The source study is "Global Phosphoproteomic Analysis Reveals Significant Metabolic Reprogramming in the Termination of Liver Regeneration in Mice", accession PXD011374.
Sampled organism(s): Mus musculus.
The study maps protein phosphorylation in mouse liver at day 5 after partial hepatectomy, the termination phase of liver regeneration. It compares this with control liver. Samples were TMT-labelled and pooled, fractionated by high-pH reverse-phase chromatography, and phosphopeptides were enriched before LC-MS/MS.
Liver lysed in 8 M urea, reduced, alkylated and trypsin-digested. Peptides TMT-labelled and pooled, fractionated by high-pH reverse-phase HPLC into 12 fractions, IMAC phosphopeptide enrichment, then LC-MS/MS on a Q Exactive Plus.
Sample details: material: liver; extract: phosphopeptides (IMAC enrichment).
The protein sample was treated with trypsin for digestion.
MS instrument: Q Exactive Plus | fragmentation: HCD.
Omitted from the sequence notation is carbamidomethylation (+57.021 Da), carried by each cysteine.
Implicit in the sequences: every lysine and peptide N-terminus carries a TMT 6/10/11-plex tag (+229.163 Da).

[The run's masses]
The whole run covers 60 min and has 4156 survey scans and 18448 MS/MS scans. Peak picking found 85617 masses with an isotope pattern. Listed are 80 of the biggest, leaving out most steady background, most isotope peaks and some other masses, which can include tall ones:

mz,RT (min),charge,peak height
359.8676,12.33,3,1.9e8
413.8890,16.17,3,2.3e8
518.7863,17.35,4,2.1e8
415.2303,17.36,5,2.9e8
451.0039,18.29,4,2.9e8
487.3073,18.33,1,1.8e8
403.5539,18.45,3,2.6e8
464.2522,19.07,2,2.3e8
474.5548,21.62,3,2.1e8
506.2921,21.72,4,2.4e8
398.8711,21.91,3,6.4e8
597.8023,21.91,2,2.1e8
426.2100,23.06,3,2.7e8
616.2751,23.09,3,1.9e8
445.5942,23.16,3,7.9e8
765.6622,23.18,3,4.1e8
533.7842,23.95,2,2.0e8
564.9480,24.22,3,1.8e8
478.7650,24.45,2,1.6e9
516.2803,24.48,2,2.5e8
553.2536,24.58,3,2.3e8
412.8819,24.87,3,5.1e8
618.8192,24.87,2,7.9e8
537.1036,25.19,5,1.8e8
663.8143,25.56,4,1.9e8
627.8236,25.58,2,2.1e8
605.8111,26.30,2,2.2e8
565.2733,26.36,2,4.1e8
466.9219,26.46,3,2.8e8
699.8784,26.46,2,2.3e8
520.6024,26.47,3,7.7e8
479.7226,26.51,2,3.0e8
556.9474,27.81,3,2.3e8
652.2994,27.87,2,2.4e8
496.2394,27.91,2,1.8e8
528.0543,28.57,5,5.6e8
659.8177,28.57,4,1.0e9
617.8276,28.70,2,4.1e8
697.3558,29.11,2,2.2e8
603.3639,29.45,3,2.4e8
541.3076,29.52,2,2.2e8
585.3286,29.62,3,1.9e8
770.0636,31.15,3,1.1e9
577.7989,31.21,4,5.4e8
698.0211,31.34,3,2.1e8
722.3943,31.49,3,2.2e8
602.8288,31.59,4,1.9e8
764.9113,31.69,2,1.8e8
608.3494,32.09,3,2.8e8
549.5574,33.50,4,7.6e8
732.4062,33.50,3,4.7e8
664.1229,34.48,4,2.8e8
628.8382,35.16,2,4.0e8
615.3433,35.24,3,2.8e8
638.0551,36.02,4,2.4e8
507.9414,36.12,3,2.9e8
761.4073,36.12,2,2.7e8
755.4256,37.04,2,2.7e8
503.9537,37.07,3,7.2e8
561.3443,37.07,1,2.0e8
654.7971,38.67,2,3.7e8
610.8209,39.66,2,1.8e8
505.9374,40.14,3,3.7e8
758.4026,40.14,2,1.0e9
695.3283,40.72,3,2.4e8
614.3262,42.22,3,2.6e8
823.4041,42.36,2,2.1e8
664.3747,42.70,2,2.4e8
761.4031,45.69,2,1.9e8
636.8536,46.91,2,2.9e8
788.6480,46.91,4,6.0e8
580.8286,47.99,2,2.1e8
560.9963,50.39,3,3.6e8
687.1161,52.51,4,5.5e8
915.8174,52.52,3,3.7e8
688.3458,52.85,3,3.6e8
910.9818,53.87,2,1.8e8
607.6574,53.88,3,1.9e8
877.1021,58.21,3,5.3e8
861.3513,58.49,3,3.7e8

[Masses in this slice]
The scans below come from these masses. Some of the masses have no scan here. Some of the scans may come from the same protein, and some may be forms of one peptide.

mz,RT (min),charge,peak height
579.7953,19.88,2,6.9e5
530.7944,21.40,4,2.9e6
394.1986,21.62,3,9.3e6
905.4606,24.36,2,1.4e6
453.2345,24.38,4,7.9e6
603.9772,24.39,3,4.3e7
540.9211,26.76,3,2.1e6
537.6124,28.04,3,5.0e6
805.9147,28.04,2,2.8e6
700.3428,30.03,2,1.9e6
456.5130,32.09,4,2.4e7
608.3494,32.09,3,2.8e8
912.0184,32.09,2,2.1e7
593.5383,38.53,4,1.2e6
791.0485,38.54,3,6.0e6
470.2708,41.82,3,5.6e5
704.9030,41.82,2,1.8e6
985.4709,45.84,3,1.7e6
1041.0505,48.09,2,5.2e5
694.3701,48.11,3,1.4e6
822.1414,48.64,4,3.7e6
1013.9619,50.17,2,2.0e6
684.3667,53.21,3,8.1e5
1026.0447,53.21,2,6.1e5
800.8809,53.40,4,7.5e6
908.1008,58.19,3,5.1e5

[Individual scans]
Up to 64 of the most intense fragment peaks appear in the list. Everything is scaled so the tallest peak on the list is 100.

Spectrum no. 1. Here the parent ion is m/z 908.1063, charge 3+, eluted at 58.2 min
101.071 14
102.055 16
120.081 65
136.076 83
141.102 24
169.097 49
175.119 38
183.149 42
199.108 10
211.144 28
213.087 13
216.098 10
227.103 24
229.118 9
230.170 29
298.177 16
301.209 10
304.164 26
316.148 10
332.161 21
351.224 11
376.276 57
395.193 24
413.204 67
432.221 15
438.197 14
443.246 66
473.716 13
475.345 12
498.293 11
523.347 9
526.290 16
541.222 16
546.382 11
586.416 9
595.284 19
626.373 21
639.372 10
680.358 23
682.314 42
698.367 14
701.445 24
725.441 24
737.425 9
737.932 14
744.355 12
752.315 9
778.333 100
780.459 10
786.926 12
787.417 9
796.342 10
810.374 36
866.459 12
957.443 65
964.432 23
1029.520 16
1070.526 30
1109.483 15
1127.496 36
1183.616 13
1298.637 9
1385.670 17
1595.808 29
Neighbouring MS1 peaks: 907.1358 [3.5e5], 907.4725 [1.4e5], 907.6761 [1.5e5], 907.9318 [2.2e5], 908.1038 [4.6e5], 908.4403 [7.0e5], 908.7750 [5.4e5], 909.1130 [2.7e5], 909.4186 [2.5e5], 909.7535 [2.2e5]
Marked peaks: 175.119: y1 | 304.164: y2 | 432.221: y3 | 595.284: y4 | 682.314: y5 | 810.374: y6 | 957.443: y7 | 1070.526: y8 | 1183.616: y9 | 1298.637: y10 | 1385.670: y11 | 1595.808: y13 | 541.222: b3 | 796.342: b6 | 964.432: b8 | 1127.496: b9 | 443.246: b3-H3PO4 | 698.367: b6-H3PO4 | 778.333: b6-H2O | 866.459: b8-H3PO4 | 1029.520: b9-H3PO4 | 1109.483: b9-H2O | 141.102: int PA-CO | 169.097: int PA | 183.149: int PL-CO | 199.108: int TP | 211.144: int PL | 216.098: int QS | 229.118: int DL | 298.177: int PLS | 316.148: int LSD | 332.161: int PAY | 413.204: int PLSD | 526.290: int PLSDL | 639.372: int PLSDLL | 101.071: immonium Q | 102.055: immonium E | 120.081: immonium F | 136.076: immonium Y | 230.170: cleaved tag
Top hit: SGS[+79.9663]PGTPAYPLSDLLFQSYQER
Conf.: very likely, 90%
Other candidates: S[+79.9663]GSPGTPAYPLSDLLFQSYQER - long shot, 10%

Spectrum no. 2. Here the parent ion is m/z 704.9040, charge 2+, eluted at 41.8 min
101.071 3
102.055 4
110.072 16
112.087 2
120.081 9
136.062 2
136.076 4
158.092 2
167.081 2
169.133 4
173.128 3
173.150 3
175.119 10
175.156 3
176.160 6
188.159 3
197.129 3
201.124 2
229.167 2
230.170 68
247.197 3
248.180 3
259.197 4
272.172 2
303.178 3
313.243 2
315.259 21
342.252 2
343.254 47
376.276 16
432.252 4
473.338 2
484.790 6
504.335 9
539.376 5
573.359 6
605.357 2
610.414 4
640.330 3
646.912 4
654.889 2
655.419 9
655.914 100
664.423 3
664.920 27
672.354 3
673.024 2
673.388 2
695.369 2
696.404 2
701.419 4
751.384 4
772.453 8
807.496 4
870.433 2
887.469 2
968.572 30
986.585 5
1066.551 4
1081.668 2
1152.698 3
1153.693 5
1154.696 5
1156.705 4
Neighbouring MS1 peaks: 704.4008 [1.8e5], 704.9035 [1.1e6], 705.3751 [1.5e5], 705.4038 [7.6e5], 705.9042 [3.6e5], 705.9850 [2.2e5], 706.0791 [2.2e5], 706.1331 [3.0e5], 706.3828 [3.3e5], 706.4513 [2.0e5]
Marked peaks: 376.276: y1 | 504.335: y2 | 870.433: y5 | 1066.551: y7 | 343.254: b1 | 539.376: b3 | 610.414: b4 | 573.359: y3-H3PO4 | 701.419: y4-H3PO4 | 772.453: y5-H3PO4 | 968.572: y7-H3PO4 | 484.790: y7-H3PO4++ | 807.496: b6-H3PO4 | 887.469: b6-H2O | 315.259: a1 | 655.914: precursor-H3PO4++ | 169.133: int PV-CO | 197.129: int PV | 101.071: immonium Q | 230.170: cleaved tag
Top hit: LPVAQS[+79.9663]QK
Conf.: near certain, 99%
Other candidates: none close

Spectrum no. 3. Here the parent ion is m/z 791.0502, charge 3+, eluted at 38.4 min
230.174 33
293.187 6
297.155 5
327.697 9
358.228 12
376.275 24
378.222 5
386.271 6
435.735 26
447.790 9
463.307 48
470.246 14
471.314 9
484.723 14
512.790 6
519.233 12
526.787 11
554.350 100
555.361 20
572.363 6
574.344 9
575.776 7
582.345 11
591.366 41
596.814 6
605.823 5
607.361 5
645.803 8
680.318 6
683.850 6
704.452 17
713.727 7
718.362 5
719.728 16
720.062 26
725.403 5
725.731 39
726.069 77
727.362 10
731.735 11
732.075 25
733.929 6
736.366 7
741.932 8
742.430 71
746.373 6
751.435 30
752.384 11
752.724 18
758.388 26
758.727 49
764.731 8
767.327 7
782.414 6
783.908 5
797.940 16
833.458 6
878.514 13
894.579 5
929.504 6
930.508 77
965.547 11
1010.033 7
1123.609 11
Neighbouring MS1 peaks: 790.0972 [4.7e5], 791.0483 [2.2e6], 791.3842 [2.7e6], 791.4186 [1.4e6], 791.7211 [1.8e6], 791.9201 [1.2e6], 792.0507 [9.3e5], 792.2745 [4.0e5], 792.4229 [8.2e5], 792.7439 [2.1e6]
Marked peaks: 376.275: y1 | 463.307: y2 | 591.366: y3 | 704.452: y4 | 878.514: y6 | 965.547: y7 | 1123.609: y9 | 386.271: b1 | 293.187: b3++ | 484.723: b6++ | 574.344: y3-NH3 | 327.697: b4-H3PO4++ | 378.222: b5-H3PO4++ | 435.735: b6-H3PO4++ | 519.233: b7-H3PO4++ | 575.776: b8-H3PO4++ | 758.388: precursor-H3PO4+++ | 758.727: precursor-H3PO4+++ M+1
Top hit: RAQS[+79.9663]TDS[+79.9663]LGTSSSLQSK
Conf.: very likely, 90%
Other candidates: RAQST[+79.9663]DS[+79.9663]LGTSSSLQSK - long shot, 5%

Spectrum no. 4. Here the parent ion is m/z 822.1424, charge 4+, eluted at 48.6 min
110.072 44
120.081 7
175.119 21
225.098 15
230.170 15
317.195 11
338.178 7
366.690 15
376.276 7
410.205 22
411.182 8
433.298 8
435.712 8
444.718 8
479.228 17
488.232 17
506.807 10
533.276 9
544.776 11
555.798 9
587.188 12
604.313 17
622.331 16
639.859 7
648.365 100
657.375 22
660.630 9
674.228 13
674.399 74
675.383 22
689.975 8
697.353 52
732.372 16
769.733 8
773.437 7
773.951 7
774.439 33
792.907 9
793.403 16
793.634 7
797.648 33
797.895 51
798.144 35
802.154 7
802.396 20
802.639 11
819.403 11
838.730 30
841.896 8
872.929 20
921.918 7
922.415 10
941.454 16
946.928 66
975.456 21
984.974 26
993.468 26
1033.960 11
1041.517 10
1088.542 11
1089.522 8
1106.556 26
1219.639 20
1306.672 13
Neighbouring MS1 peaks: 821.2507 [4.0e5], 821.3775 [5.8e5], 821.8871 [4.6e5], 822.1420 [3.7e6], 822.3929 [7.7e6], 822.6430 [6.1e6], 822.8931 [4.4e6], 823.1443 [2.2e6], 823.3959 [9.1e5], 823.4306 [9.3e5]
Marked peaks: 175.119: y1 | 317.195: y3 | 674.399: y6 | 555.798: y9++ | 697.353: y12++ | 841.896: y15++ | 921.918: y16++ | 660.630: y17+++ | 1033.960: y18++ | 533.276: b3 | 604.313: b4 | 732.372: b6 | 819.403: b7 | 993.468: b9 | 1106.556: b10 | 1219.639: b11 | 1306.672: b12 | 946.928: b17++ | 657.375: y6-NH3 | 506.807: y9-H3PO4++ | 648.365: y12-H3PO4++ | 792.907: y15-H3PO4++ | 872.929: y16-H3PO4++ | 941.454: y17-H3PO4++ | 984.974: y18-H3PO4++ | 1041.517: y19-H3PO4++ | 975.456: b9-H2O | 1088.542: b10-H2O | 797.648: precursor-H3PO4++++ | 225.098: int SH | 110.072: immonium H | 120.081: immonium F | 230.170: cleaved tag | 793.403: y15-H3PO4++ M+1 | 797.895: precursor-H3PO4++++ M+1 | 798.144: precursor-H3PO4++++ M+2 | 922.415: y16++ M+1
Top hit: SSEAAGSSSLISHCSSDPADRLS[+79.9663]PFLAAR
Conf.: near certain, 99%
Other candidates: none close

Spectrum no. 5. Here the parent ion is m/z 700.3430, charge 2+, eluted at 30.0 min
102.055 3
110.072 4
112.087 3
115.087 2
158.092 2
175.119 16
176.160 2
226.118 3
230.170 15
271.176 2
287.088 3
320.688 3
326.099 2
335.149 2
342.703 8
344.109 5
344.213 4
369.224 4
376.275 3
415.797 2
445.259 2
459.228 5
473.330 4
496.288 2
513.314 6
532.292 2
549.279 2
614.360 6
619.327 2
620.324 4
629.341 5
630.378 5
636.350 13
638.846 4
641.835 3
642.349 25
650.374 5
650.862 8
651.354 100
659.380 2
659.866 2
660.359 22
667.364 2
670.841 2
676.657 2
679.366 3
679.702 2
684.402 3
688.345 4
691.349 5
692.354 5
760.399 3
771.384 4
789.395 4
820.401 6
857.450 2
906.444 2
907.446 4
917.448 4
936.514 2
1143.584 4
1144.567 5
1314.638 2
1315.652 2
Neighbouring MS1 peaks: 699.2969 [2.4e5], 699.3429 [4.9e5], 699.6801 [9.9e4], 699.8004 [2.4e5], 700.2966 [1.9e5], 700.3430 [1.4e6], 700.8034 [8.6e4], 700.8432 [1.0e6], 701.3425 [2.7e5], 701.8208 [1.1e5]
Marked peaks: 175.119: y1 | 513.314: y4 | 614.360: y5 | 344.213: b1 | 445.259: b2 | 532.292: b3 | 619.327: b4 | 158.092: y1-NH3 | 271.176: y2-NH3 | 496.288: y4-NH3 | 857.450: y8-H3PO4 | 688.345: b5-H3PO4 | 789.395: b6-H3PO4 | 651.354: precursor-H3PO4++ | 226.118: int PQ | 112.087: immonium R-NH3 | 230.170: cleaved tag
Top hit: NTSSS[+79.9663]TPQLR
Conf.: very likely, 90%
Other candidates: none close

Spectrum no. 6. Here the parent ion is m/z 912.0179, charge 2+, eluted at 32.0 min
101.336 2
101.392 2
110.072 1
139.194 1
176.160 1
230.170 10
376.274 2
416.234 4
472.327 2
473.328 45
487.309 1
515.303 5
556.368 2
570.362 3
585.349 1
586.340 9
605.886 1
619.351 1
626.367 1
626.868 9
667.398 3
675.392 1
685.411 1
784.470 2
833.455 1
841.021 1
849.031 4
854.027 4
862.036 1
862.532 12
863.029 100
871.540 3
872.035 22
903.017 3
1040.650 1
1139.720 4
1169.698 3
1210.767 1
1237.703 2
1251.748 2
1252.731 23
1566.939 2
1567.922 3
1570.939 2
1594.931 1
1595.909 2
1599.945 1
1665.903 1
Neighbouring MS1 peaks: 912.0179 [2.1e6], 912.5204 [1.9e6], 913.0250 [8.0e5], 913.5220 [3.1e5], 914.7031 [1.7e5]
Marked peaks: 376.274: y1 | 473.328: y2 | 1237.703: y6 | 619.351: y6++ | 416.234: b2 | 515.303: b3 | 586.340: b4 | 1040.650: b6 | 1169.698: b7 | 585.349: b7++ | 556.368: y3-H3PO4 | 685.411: y4-H3PO4 | 1139.720: y6-H3PO4 | 570.362: y6-H3PO4++ | 605.886: y7-H3PO4++ | 1252.731: b8-H3PO4 | 626.868: b8-H3PO4++ | 675.392: b9-H3PO4++ | 487.309: a3 | 863.029: precursor-H3PO4++ | 903.017: precursor-H2O++ | 230.170: cleaved tag
Top hit: GEVAPKET[+79.9663]PK
Conf.: near certain, 99%
Other candidates: none close

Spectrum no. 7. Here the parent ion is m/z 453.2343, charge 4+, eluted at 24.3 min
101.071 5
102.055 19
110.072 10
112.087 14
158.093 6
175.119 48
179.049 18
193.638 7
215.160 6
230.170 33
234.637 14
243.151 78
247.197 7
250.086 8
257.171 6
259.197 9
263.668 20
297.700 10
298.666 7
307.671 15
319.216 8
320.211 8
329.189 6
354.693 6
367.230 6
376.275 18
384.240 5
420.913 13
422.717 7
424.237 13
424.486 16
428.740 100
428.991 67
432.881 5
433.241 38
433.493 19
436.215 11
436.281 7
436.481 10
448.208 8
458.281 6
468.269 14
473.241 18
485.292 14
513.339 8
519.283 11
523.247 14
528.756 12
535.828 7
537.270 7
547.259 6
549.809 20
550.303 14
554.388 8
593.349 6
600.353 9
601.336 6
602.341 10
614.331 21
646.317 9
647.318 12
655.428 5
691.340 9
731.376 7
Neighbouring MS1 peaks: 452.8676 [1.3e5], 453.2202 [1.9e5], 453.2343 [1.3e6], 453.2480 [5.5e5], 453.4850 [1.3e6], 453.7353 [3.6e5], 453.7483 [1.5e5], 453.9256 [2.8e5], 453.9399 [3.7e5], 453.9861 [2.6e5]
Marked peaks: 175.119: y1 | 485.292: y4 | 243.151: y4++ | 614.331: y5 | 307.671: y5++ | 422.717: y7++ | 473.241: y8++ | 537.270: y9++ | 193.638: b1++ | 158.093: y1-NH3 | 468.269: y4-NH3 | 234.637: y4-NH3++ | 298.666: y5-H2O++ | 528.756: y9-NH3++ | 263.668: b3-H3PO4++ | 320.211: b4-H3PO4++ | 384.240: b5-H3PO4++ | 549.809: b8-H3PO4++ | 428.740: precursor-H3PO4++++ | 101.071: immonium Q | 102.055: immonium E | 112.087: immonium R-NH3 | 230.170: cleaved tag | 428.991: precursor-H3PO4++++ M+1
Top hit: RAS[+79.9663]LQTTEEPGRR
Conf.: near certain, 99%
Other candidates: none close

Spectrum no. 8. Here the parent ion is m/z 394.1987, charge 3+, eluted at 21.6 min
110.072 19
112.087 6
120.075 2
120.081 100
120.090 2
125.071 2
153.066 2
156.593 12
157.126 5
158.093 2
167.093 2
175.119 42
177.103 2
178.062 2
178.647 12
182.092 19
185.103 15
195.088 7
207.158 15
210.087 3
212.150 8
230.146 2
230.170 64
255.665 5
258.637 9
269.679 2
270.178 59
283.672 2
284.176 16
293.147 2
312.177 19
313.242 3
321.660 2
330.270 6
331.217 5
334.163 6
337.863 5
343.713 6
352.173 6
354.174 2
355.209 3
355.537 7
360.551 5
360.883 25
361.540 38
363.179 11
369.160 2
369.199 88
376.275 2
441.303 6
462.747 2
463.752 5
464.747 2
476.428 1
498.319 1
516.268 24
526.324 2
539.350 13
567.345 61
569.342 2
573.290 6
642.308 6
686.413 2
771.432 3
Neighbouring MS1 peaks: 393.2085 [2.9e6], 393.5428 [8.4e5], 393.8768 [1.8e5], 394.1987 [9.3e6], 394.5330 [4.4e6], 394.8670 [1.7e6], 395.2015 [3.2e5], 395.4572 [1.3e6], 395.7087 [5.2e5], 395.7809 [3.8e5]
Marked peaks: 175.119: y1 | 312.177: y2 | 156.593: y2++ | 369.199: y3 | 185.103: y3++ | 331.217: b1 | 363.179: b4++ | 158.093: y1-NH3 | 352.173: y3-NH3 | 354.174: b4-H2O++ | 771.432: b6-H3PO4 | 361.540: precursor-H3PO4+++ | 110.072: immonium H | 112.087: immonium R-NH3 | 230.170: cleaved tag
Top hit: TT[+79.9663]RGSGHR
Conf.: toss-up, 55%
Other candidates: TTRGS[+79.9663]GHR - long shot, 35%

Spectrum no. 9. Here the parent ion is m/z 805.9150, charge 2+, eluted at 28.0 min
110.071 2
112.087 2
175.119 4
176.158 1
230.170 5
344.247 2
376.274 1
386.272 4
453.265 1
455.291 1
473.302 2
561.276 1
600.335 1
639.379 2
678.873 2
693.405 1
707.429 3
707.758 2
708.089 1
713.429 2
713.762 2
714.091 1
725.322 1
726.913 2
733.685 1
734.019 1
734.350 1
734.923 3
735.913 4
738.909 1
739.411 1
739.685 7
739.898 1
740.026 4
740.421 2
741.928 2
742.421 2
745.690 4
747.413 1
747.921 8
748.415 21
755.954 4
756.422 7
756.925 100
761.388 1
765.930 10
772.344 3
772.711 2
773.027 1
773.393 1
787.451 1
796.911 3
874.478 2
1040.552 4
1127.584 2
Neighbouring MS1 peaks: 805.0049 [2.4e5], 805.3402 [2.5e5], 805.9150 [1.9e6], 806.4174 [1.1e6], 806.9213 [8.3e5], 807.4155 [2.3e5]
Marked peaks: 175.119: y1 | 561.276: y5 | 761.388: y7 | 874.478: y8 | 386.272: b1 | 473.302: b2 | 1040.552: y10-H3PO4 | 1127.584: y11-H3PO4 | 455.291: b2-H2O | 639.379: b4-H3PO4 | 756.925: precursor-H3PO4++ | 796.911: precursor-H2O++ | 112.087: immonium R-NH3 | 230.170: cleaved tag
Top hit: RSPS[+79.9663]IVTSNQGR
Conf.: very likely, 85%
Other candidates: RS[+79.9663]PSIVTSNQGR - long shot, 15%

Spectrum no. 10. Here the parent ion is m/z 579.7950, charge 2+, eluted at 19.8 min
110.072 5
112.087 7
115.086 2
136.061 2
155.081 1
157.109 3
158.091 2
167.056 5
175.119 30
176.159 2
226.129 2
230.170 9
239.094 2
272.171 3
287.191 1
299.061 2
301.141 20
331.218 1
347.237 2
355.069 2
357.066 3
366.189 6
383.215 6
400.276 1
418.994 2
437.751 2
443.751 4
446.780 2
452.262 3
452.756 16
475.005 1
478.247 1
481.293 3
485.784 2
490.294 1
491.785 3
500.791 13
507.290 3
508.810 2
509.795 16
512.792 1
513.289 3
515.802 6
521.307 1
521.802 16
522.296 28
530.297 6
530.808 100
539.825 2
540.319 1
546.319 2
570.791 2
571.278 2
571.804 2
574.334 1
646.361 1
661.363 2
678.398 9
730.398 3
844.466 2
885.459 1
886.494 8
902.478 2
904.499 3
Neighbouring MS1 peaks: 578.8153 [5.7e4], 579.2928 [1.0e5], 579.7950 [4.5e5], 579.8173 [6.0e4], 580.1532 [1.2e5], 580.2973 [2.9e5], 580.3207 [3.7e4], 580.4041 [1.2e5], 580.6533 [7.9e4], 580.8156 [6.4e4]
Marked peaks: 175.119: y1 | 331.218: y2 | 287.191: b1 | 400.276: b2 | 574.334: b4 | 661.363: b5 | 157.109: y1-H2O | 158.091: y1-NH3 | 730.398: b6-H3PO4 | 886.494: b7-H3PO4 | 443.751: b7-H3PO4++ | 530.808: precursor-H3PO4++ | 570.791: precursor-H2O++ | 571.278: precursor-NH3++ | 112.087: immonium R-NH3 | 230.170: cleaved tag
Top hit: GLSSSS[+79.9663]RR
Conf.: likely, 80%
Other candidates: GLSSS[+79.9663]SRR - long shot, 15%

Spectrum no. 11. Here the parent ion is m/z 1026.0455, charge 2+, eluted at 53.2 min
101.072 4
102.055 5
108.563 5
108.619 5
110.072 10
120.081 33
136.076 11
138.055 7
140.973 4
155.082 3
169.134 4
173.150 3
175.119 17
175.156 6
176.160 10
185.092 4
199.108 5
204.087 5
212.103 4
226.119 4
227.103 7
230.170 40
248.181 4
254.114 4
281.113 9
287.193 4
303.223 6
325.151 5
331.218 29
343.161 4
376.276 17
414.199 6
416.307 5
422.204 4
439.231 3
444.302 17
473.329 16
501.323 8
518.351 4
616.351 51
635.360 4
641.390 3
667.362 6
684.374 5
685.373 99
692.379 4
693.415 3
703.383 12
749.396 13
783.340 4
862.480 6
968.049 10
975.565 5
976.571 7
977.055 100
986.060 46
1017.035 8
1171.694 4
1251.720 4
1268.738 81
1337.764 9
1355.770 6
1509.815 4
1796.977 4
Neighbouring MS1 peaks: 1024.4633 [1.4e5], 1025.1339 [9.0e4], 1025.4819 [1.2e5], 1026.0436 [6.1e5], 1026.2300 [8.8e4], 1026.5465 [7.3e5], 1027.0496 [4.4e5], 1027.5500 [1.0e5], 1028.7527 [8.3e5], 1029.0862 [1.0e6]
Marked peaks: 175.119: y1 | 439.231: y3 | 692.379: y6 | 749.396: y7 | 862.480: y8 | 975.565: y9 | 1171.694: y11 | 1268.738: y12 | 331.218: b1 | 444.302: b2 | 501.323: b3 | 616.351: b4 | 422.204: y3-NH3 | 1251.720: y12-NH3 | 1337.764: y13-H3PO4 | 1509.815: y15-H3PO4 | 685.373: b5-H3PO4 | 303.223: a1 | 416.307: a2 | 473.329: a3 | 977.055: precursor-H3PO4++ | 1017.035: precursor-H2O++ | 155.082: int GP | 212.103: int GGP | 136.076: immonium Y | 230.170: cleaved tag
Top hit: TIGDS[+79.9663]PPVLLGGPVYTR
Conf.: near certain, 99%
Other candidates: none close

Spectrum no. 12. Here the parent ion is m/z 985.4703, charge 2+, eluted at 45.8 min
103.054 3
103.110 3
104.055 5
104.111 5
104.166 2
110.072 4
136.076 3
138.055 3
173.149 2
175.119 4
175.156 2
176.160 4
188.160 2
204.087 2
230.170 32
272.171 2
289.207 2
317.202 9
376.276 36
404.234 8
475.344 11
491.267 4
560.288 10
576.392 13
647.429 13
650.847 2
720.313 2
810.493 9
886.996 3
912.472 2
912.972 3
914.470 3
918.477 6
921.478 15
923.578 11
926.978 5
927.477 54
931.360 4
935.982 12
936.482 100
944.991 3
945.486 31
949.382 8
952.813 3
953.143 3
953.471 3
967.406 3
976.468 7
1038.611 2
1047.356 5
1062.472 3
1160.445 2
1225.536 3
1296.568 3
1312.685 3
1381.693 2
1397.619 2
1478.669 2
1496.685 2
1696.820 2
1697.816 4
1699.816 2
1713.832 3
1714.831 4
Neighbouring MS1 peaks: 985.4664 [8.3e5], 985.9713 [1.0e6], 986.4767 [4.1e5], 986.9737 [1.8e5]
Marked peaks: 376.276: y1 | 475.344: y2 | 576.392: y3 | 647.429: y4 | 810.493: y5 | 923.578: y6 | 1038.611: y7 | 1312.685: y9 | 317.202: b1 | 404.234: b2 | 491.267: b3 | 1047.356: b7 | 1160.445: b8 | 1381.693: y10-H3PO4 | 560.288: b4-H3PO4 | 720.313: b5-H3PO4 | 949.382: b7-H3PO4 | 1062.472: b8-H3PO4 | 1225.536: b9-H3PO4 | 1296.568: b10-H3PO4 | 1397.619: b11-H3PO4 | 1496.685: b12-H3PO4 | 289.207: a1 | 936.482: precursor-H3PO4++ | 976.468: precursor-H2O++ | 136.076: immonium Y | 230.170: cleaved tag
Top hit: SSSS[+79.9663]CNDLYATVK
Conf.: near certain, 98%
Other candidates: none close

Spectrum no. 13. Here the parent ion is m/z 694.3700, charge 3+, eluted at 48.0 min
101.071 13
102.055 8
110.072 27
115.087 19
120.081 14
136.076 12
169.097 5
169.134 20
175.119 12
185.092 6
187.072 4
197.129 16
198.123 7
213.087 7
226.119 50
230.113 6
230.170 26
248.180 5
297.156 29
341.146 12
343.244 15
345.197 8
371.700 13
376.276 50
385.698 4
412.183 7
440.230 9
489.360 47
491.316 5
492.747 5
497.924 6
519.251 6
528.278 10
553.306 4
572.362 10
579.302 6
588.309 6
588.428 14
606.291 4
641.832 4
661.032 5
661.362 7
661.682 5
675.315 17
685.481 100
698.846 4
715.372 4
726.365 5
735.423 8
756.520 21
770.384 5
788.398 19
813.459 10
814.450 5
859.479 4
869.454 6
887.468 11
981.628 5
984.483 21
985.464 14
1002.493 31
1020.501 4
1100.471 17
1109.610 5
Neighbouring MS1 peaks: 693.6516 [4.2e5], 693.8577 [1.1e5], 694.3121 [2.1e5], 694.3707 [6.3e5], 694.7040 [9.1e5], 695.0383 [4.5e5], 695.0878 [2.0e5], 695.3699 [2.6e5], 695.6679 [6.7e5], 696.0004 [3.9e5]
Marked peaks: 376.276: y1 | 489.360: y2 | 588.428: y3 | 685.481: y4 | 343.244: y4++ | 756.520: y5 | 981.628: y7 | 491.316: y7++ | 345.197: b1 | 606.291: b4 | 1100.471: b8 | 675.315: b5-H3PO4 | 788.398: b6-H3PO4 | 887.468: b7-H3PO4 | 1002.493: b8-H3PO4 | 169.097: int AP | 169.134: int PV-CO | 185.092: int DP-CO | 197.129: int PV | 198.123: int PQ-CO | 213.087: int DP | 226.119: int PQ | 297.156: int PQA | 341.146: int DPQ | 412.183: int DPQA | 101.071: immonium Q | 230.170: cleaved tag
Top hit: DSSSS[+79.9663]LVDPQAPVIK
Conf.: very likely, 90%
Other candidates: DSSS[+79.9663]SLVDPQAPVIK - long shot, 5%

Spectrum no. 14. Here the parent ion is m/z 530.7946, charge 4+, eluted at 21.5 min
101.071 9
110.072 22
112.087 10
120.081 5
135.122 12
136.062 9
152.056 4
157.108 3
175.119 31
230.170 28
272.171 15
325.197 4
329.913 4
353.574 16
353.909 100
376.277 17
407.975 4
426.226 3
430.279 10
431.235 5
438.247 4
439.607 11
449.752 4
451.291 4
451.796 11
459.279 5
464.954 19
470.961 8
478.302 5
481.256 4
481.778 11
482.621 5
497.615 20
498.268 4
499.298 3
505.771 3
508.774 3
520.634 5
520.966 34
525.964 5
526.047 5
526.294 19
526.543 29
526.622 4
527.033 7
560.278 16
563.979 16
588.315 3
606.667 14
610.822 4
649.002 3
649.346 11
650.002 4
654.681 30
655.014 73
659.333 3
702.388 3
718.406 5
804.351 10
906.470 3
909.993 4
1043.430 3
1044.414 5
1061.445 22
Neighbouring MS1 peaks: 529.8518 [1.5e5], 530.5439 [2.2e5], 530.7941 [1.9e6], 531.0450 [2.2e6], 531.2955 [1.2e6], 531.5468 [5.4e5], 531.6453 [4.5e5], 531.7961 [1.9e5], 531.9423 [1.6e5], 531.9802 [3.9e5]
Marked peaks: 175.119: y1 | 431.235: y3 | 560.278: y4 | 804.351: y6 | 1061.445: y8 | 353.909: b3+++ | 439.607: b5+++ | 482.621: b6+++ | 520.966: b7+++ | 563.979: b8+++ | 606.667: b9+++ | 649.346: b10+++ | 157.108: y1-H2O | 1043.430: y8-H2O | 1044.414: y8-NH3 | 526.294: precursor-H2O++++ | 526.543: precursor-NH3++++ | 101.071: immonium Q | 112.087: immonium R-NH3 | 230.170: cleaved tag
Top hit: KKDQEEDEQQR
Conf.: toss-up, 60%
Other candidates: something unlisted - toss-up, 40%

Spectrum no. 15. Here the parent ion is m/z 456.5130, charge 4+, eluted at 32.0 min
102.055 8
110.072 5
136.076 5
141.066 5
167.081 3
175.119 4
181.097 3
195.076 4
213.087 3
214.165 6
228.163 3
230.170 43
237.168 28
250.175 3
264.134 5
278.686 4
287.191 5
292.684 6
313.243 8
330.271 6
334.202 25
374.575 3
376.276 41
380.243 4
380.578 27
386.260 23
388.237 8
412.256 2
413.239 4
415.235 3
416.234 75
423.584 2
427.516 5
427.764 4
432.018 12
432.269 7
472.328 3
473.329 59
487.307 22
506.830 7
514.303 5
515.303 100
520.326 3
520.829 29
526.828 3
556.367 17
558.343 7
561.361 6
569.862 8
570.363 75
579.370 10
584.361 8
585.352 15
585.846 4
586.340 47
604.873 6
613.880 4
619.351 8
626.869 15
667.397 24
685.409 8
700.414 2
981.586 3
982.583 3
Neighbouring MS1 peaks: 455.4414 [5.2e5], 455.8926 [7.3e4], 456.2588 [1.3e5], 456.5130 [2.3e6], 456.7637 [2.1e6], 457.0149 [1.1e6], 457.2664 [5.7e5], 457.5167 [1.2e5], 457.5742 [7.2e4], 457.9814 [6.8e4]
The same neutral mass as scan 6, at another charge and at about the same time. Shared peaks include that scan's b2, b3, b4, b7++, y1, y2 and y6++.
Marked peaks: 376.276: y1 | 473.329: y2 | 237.168: y2++ | 619.351: y6++ | 413.239: y6+++ | 287.191: b1 | 416.234: b2 | 515.303: b3 | 586.340: b4 | 520.829: b6++ | 585.352: b7++ | 556.367: y3-H3PO4 | 278.686: y3-H3PO4++ | 685.409: y4-H3PO4 | 570.363: y6-H3PO4++ | 626.869: b8-H3PO4++ | 388.237: a2 | 487.307: a3 | 558.343: a4 | 432.018: precursor-H3PO4++++ | 584.361: int PKE | 102.055: immonium E | 230.170: cleaved tag | 432.269: precursor-H3PO4++++ M+1
Top hit: GEVAPKET[+79.9663]PK
Conf.: near certain, 99%
Other candidates: none close

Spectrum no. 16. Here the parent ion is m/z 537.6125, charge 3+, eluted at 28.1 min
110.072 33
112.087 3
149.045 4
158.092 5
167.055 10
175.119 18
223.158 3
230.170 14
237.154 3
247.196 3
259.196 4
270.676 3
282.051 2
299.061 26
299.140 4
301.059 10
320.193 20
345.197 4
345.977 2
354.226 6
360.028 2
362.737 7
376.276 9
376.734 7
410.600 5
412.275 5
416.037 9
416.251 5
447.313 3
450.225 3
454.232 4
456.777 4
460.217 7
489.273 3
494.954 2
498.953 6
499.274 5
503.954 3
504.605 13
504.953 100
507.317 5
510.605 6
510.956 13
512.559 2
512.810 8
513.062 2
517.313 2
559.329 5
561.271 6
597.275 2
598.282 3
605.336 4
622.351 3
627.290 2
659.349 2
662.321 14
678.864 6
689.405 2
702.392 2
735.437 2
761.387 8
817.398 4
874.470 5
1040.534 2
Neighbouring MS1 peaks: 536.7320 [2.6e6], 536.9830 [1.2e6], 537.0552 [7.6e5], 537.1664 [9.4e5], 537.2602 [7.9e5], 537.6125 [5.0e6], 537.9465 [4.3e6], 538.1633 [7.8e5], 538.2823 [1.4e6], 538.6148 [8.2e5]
The same neutral mass as scan 9, in a different charge state and at about the same time. The peaks in common include scan 9's y1, y5, y7 and y8.
Marked peaks: 175.119: y1 | 561.271: y5 | 662.321: y6 | 761.387: y7 | 874.470: y8 | 237.154: b2++ | 158.092: y1-NH3 | 320.193: b4-H3PO4++ | 376.734: b5-H3PO4++ | 504.953: precursor-H3PO4+++ | 112.087: immonium R-NH3 | 230.170: cleaved tag
Top hit: RSPS[+79.9663]IVTSNQGR
Conf.: very likely, 85%
Other candidates: RS[+79.9663]PSIVTSNQGR - long shot, 15%

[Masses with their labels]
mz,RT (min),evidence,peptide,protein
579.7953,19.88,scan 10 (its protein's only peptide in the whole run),GLSSSS[+79.9663]RR (site uncertain),Bin2 (rests on one peptide)
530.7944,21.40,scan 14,KKDQEEDEQQR (uncertain),"Rabep1, if the peptide is right"
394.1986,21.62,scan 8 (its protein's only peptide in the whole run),TT[+79.9663]RGSGHR (site uncertain),RIKEN cDNA 4930596D02 gene (Q3V0H9) (rests on one peptide)
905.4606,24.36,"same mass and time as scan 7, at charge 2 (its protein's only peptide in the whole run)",RAS[+79.9663]LQTTEEPGRR,Mrap (rests on one peptide)
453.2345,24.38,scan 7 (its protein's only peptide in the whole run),RAS[+79.9663]LQTTEEPGRR,Mrap (rests on one peptide)
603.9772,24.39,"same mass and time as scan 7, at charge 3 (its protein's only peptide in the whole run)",RAS[+79.9663]LQTTEEPGRR,Mrap (rests on one peptide)
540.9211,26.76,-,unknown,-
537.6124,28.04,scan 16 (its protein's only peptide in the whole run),RSPS[+79.9663]IVTSNQGR (site uncertain),Afap1l1 (rests on one peptide)
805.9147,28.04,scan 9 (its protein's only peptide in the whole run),RSPS[+79.9663]IVTSNQGR (site uncertain),Afap1l1 (rests on one peptide)
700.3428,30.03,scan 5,NTSSS[+79.9663]TPQLR,Trpm7
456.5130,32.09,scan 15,GEVAPKET[+79.9663]PK,Marcksl1
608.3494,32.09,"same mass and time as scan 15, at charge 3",GEVAPKET[+79.9663]PK,Marcksl1
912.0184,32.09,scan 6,GEVAPKET[+79.9663]PK,Marcksl1
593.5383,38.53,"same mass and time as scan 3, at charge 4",RAQS[+79.9663]TDS[+79.9663]LGTSSSLQSK (site uncertain),Rabep1
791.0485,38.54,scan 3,RAQS[+79.9663]TDS[+79.9663]LGTSSSLQSK (site uncertain),Rabep1
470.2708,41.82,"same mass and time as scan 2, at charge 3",LPVAQS[+79.9663]QK,Immt
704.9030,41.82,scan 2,LPVAQS[+79.9663]QK,Immt
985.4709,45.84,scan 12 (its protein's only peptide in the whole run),SSSS[+79.9663]CNDLYATVK,Pag1 (rests on one peptide)
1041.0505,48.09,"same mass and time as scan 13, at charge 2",DSSSS[+79.9663]LVDPQAPVIK (site uncertain),Farp2
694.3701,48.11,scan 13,DSSSS[+79.9663]LVDPQAPVIK (site uncertain),Farp2
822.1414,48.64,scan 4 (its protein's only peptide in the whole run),SSEAAGSSSLISHCSSDPADRLS[+79.9663]PFLAAR,Tbc1d24 (rests on one peptide)
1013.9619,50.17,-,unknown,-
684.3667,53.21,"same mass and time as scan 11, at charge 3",TIGDS[+79.9663]PPVLLGGPVYTR,Farp2
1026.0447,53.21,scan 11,TIGDS[+79.9663]PPVLLGGPVYTR,Farp2
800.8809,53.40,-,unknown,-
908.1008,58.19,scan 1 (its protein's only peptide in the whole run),SGS[+79.9663]PGTPAYPLSDLLFQSYQER (site uncertain),Ccdc97 (rests on one peptide)

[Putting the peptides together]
- Scans 11 and 13: 2 peptides of FERM, ARHGEF and pleckstrin domain-containing protein 2 (Farp2, Q91VS8). These scans cover residues 425-439 and 859-875 of its 1065 residues.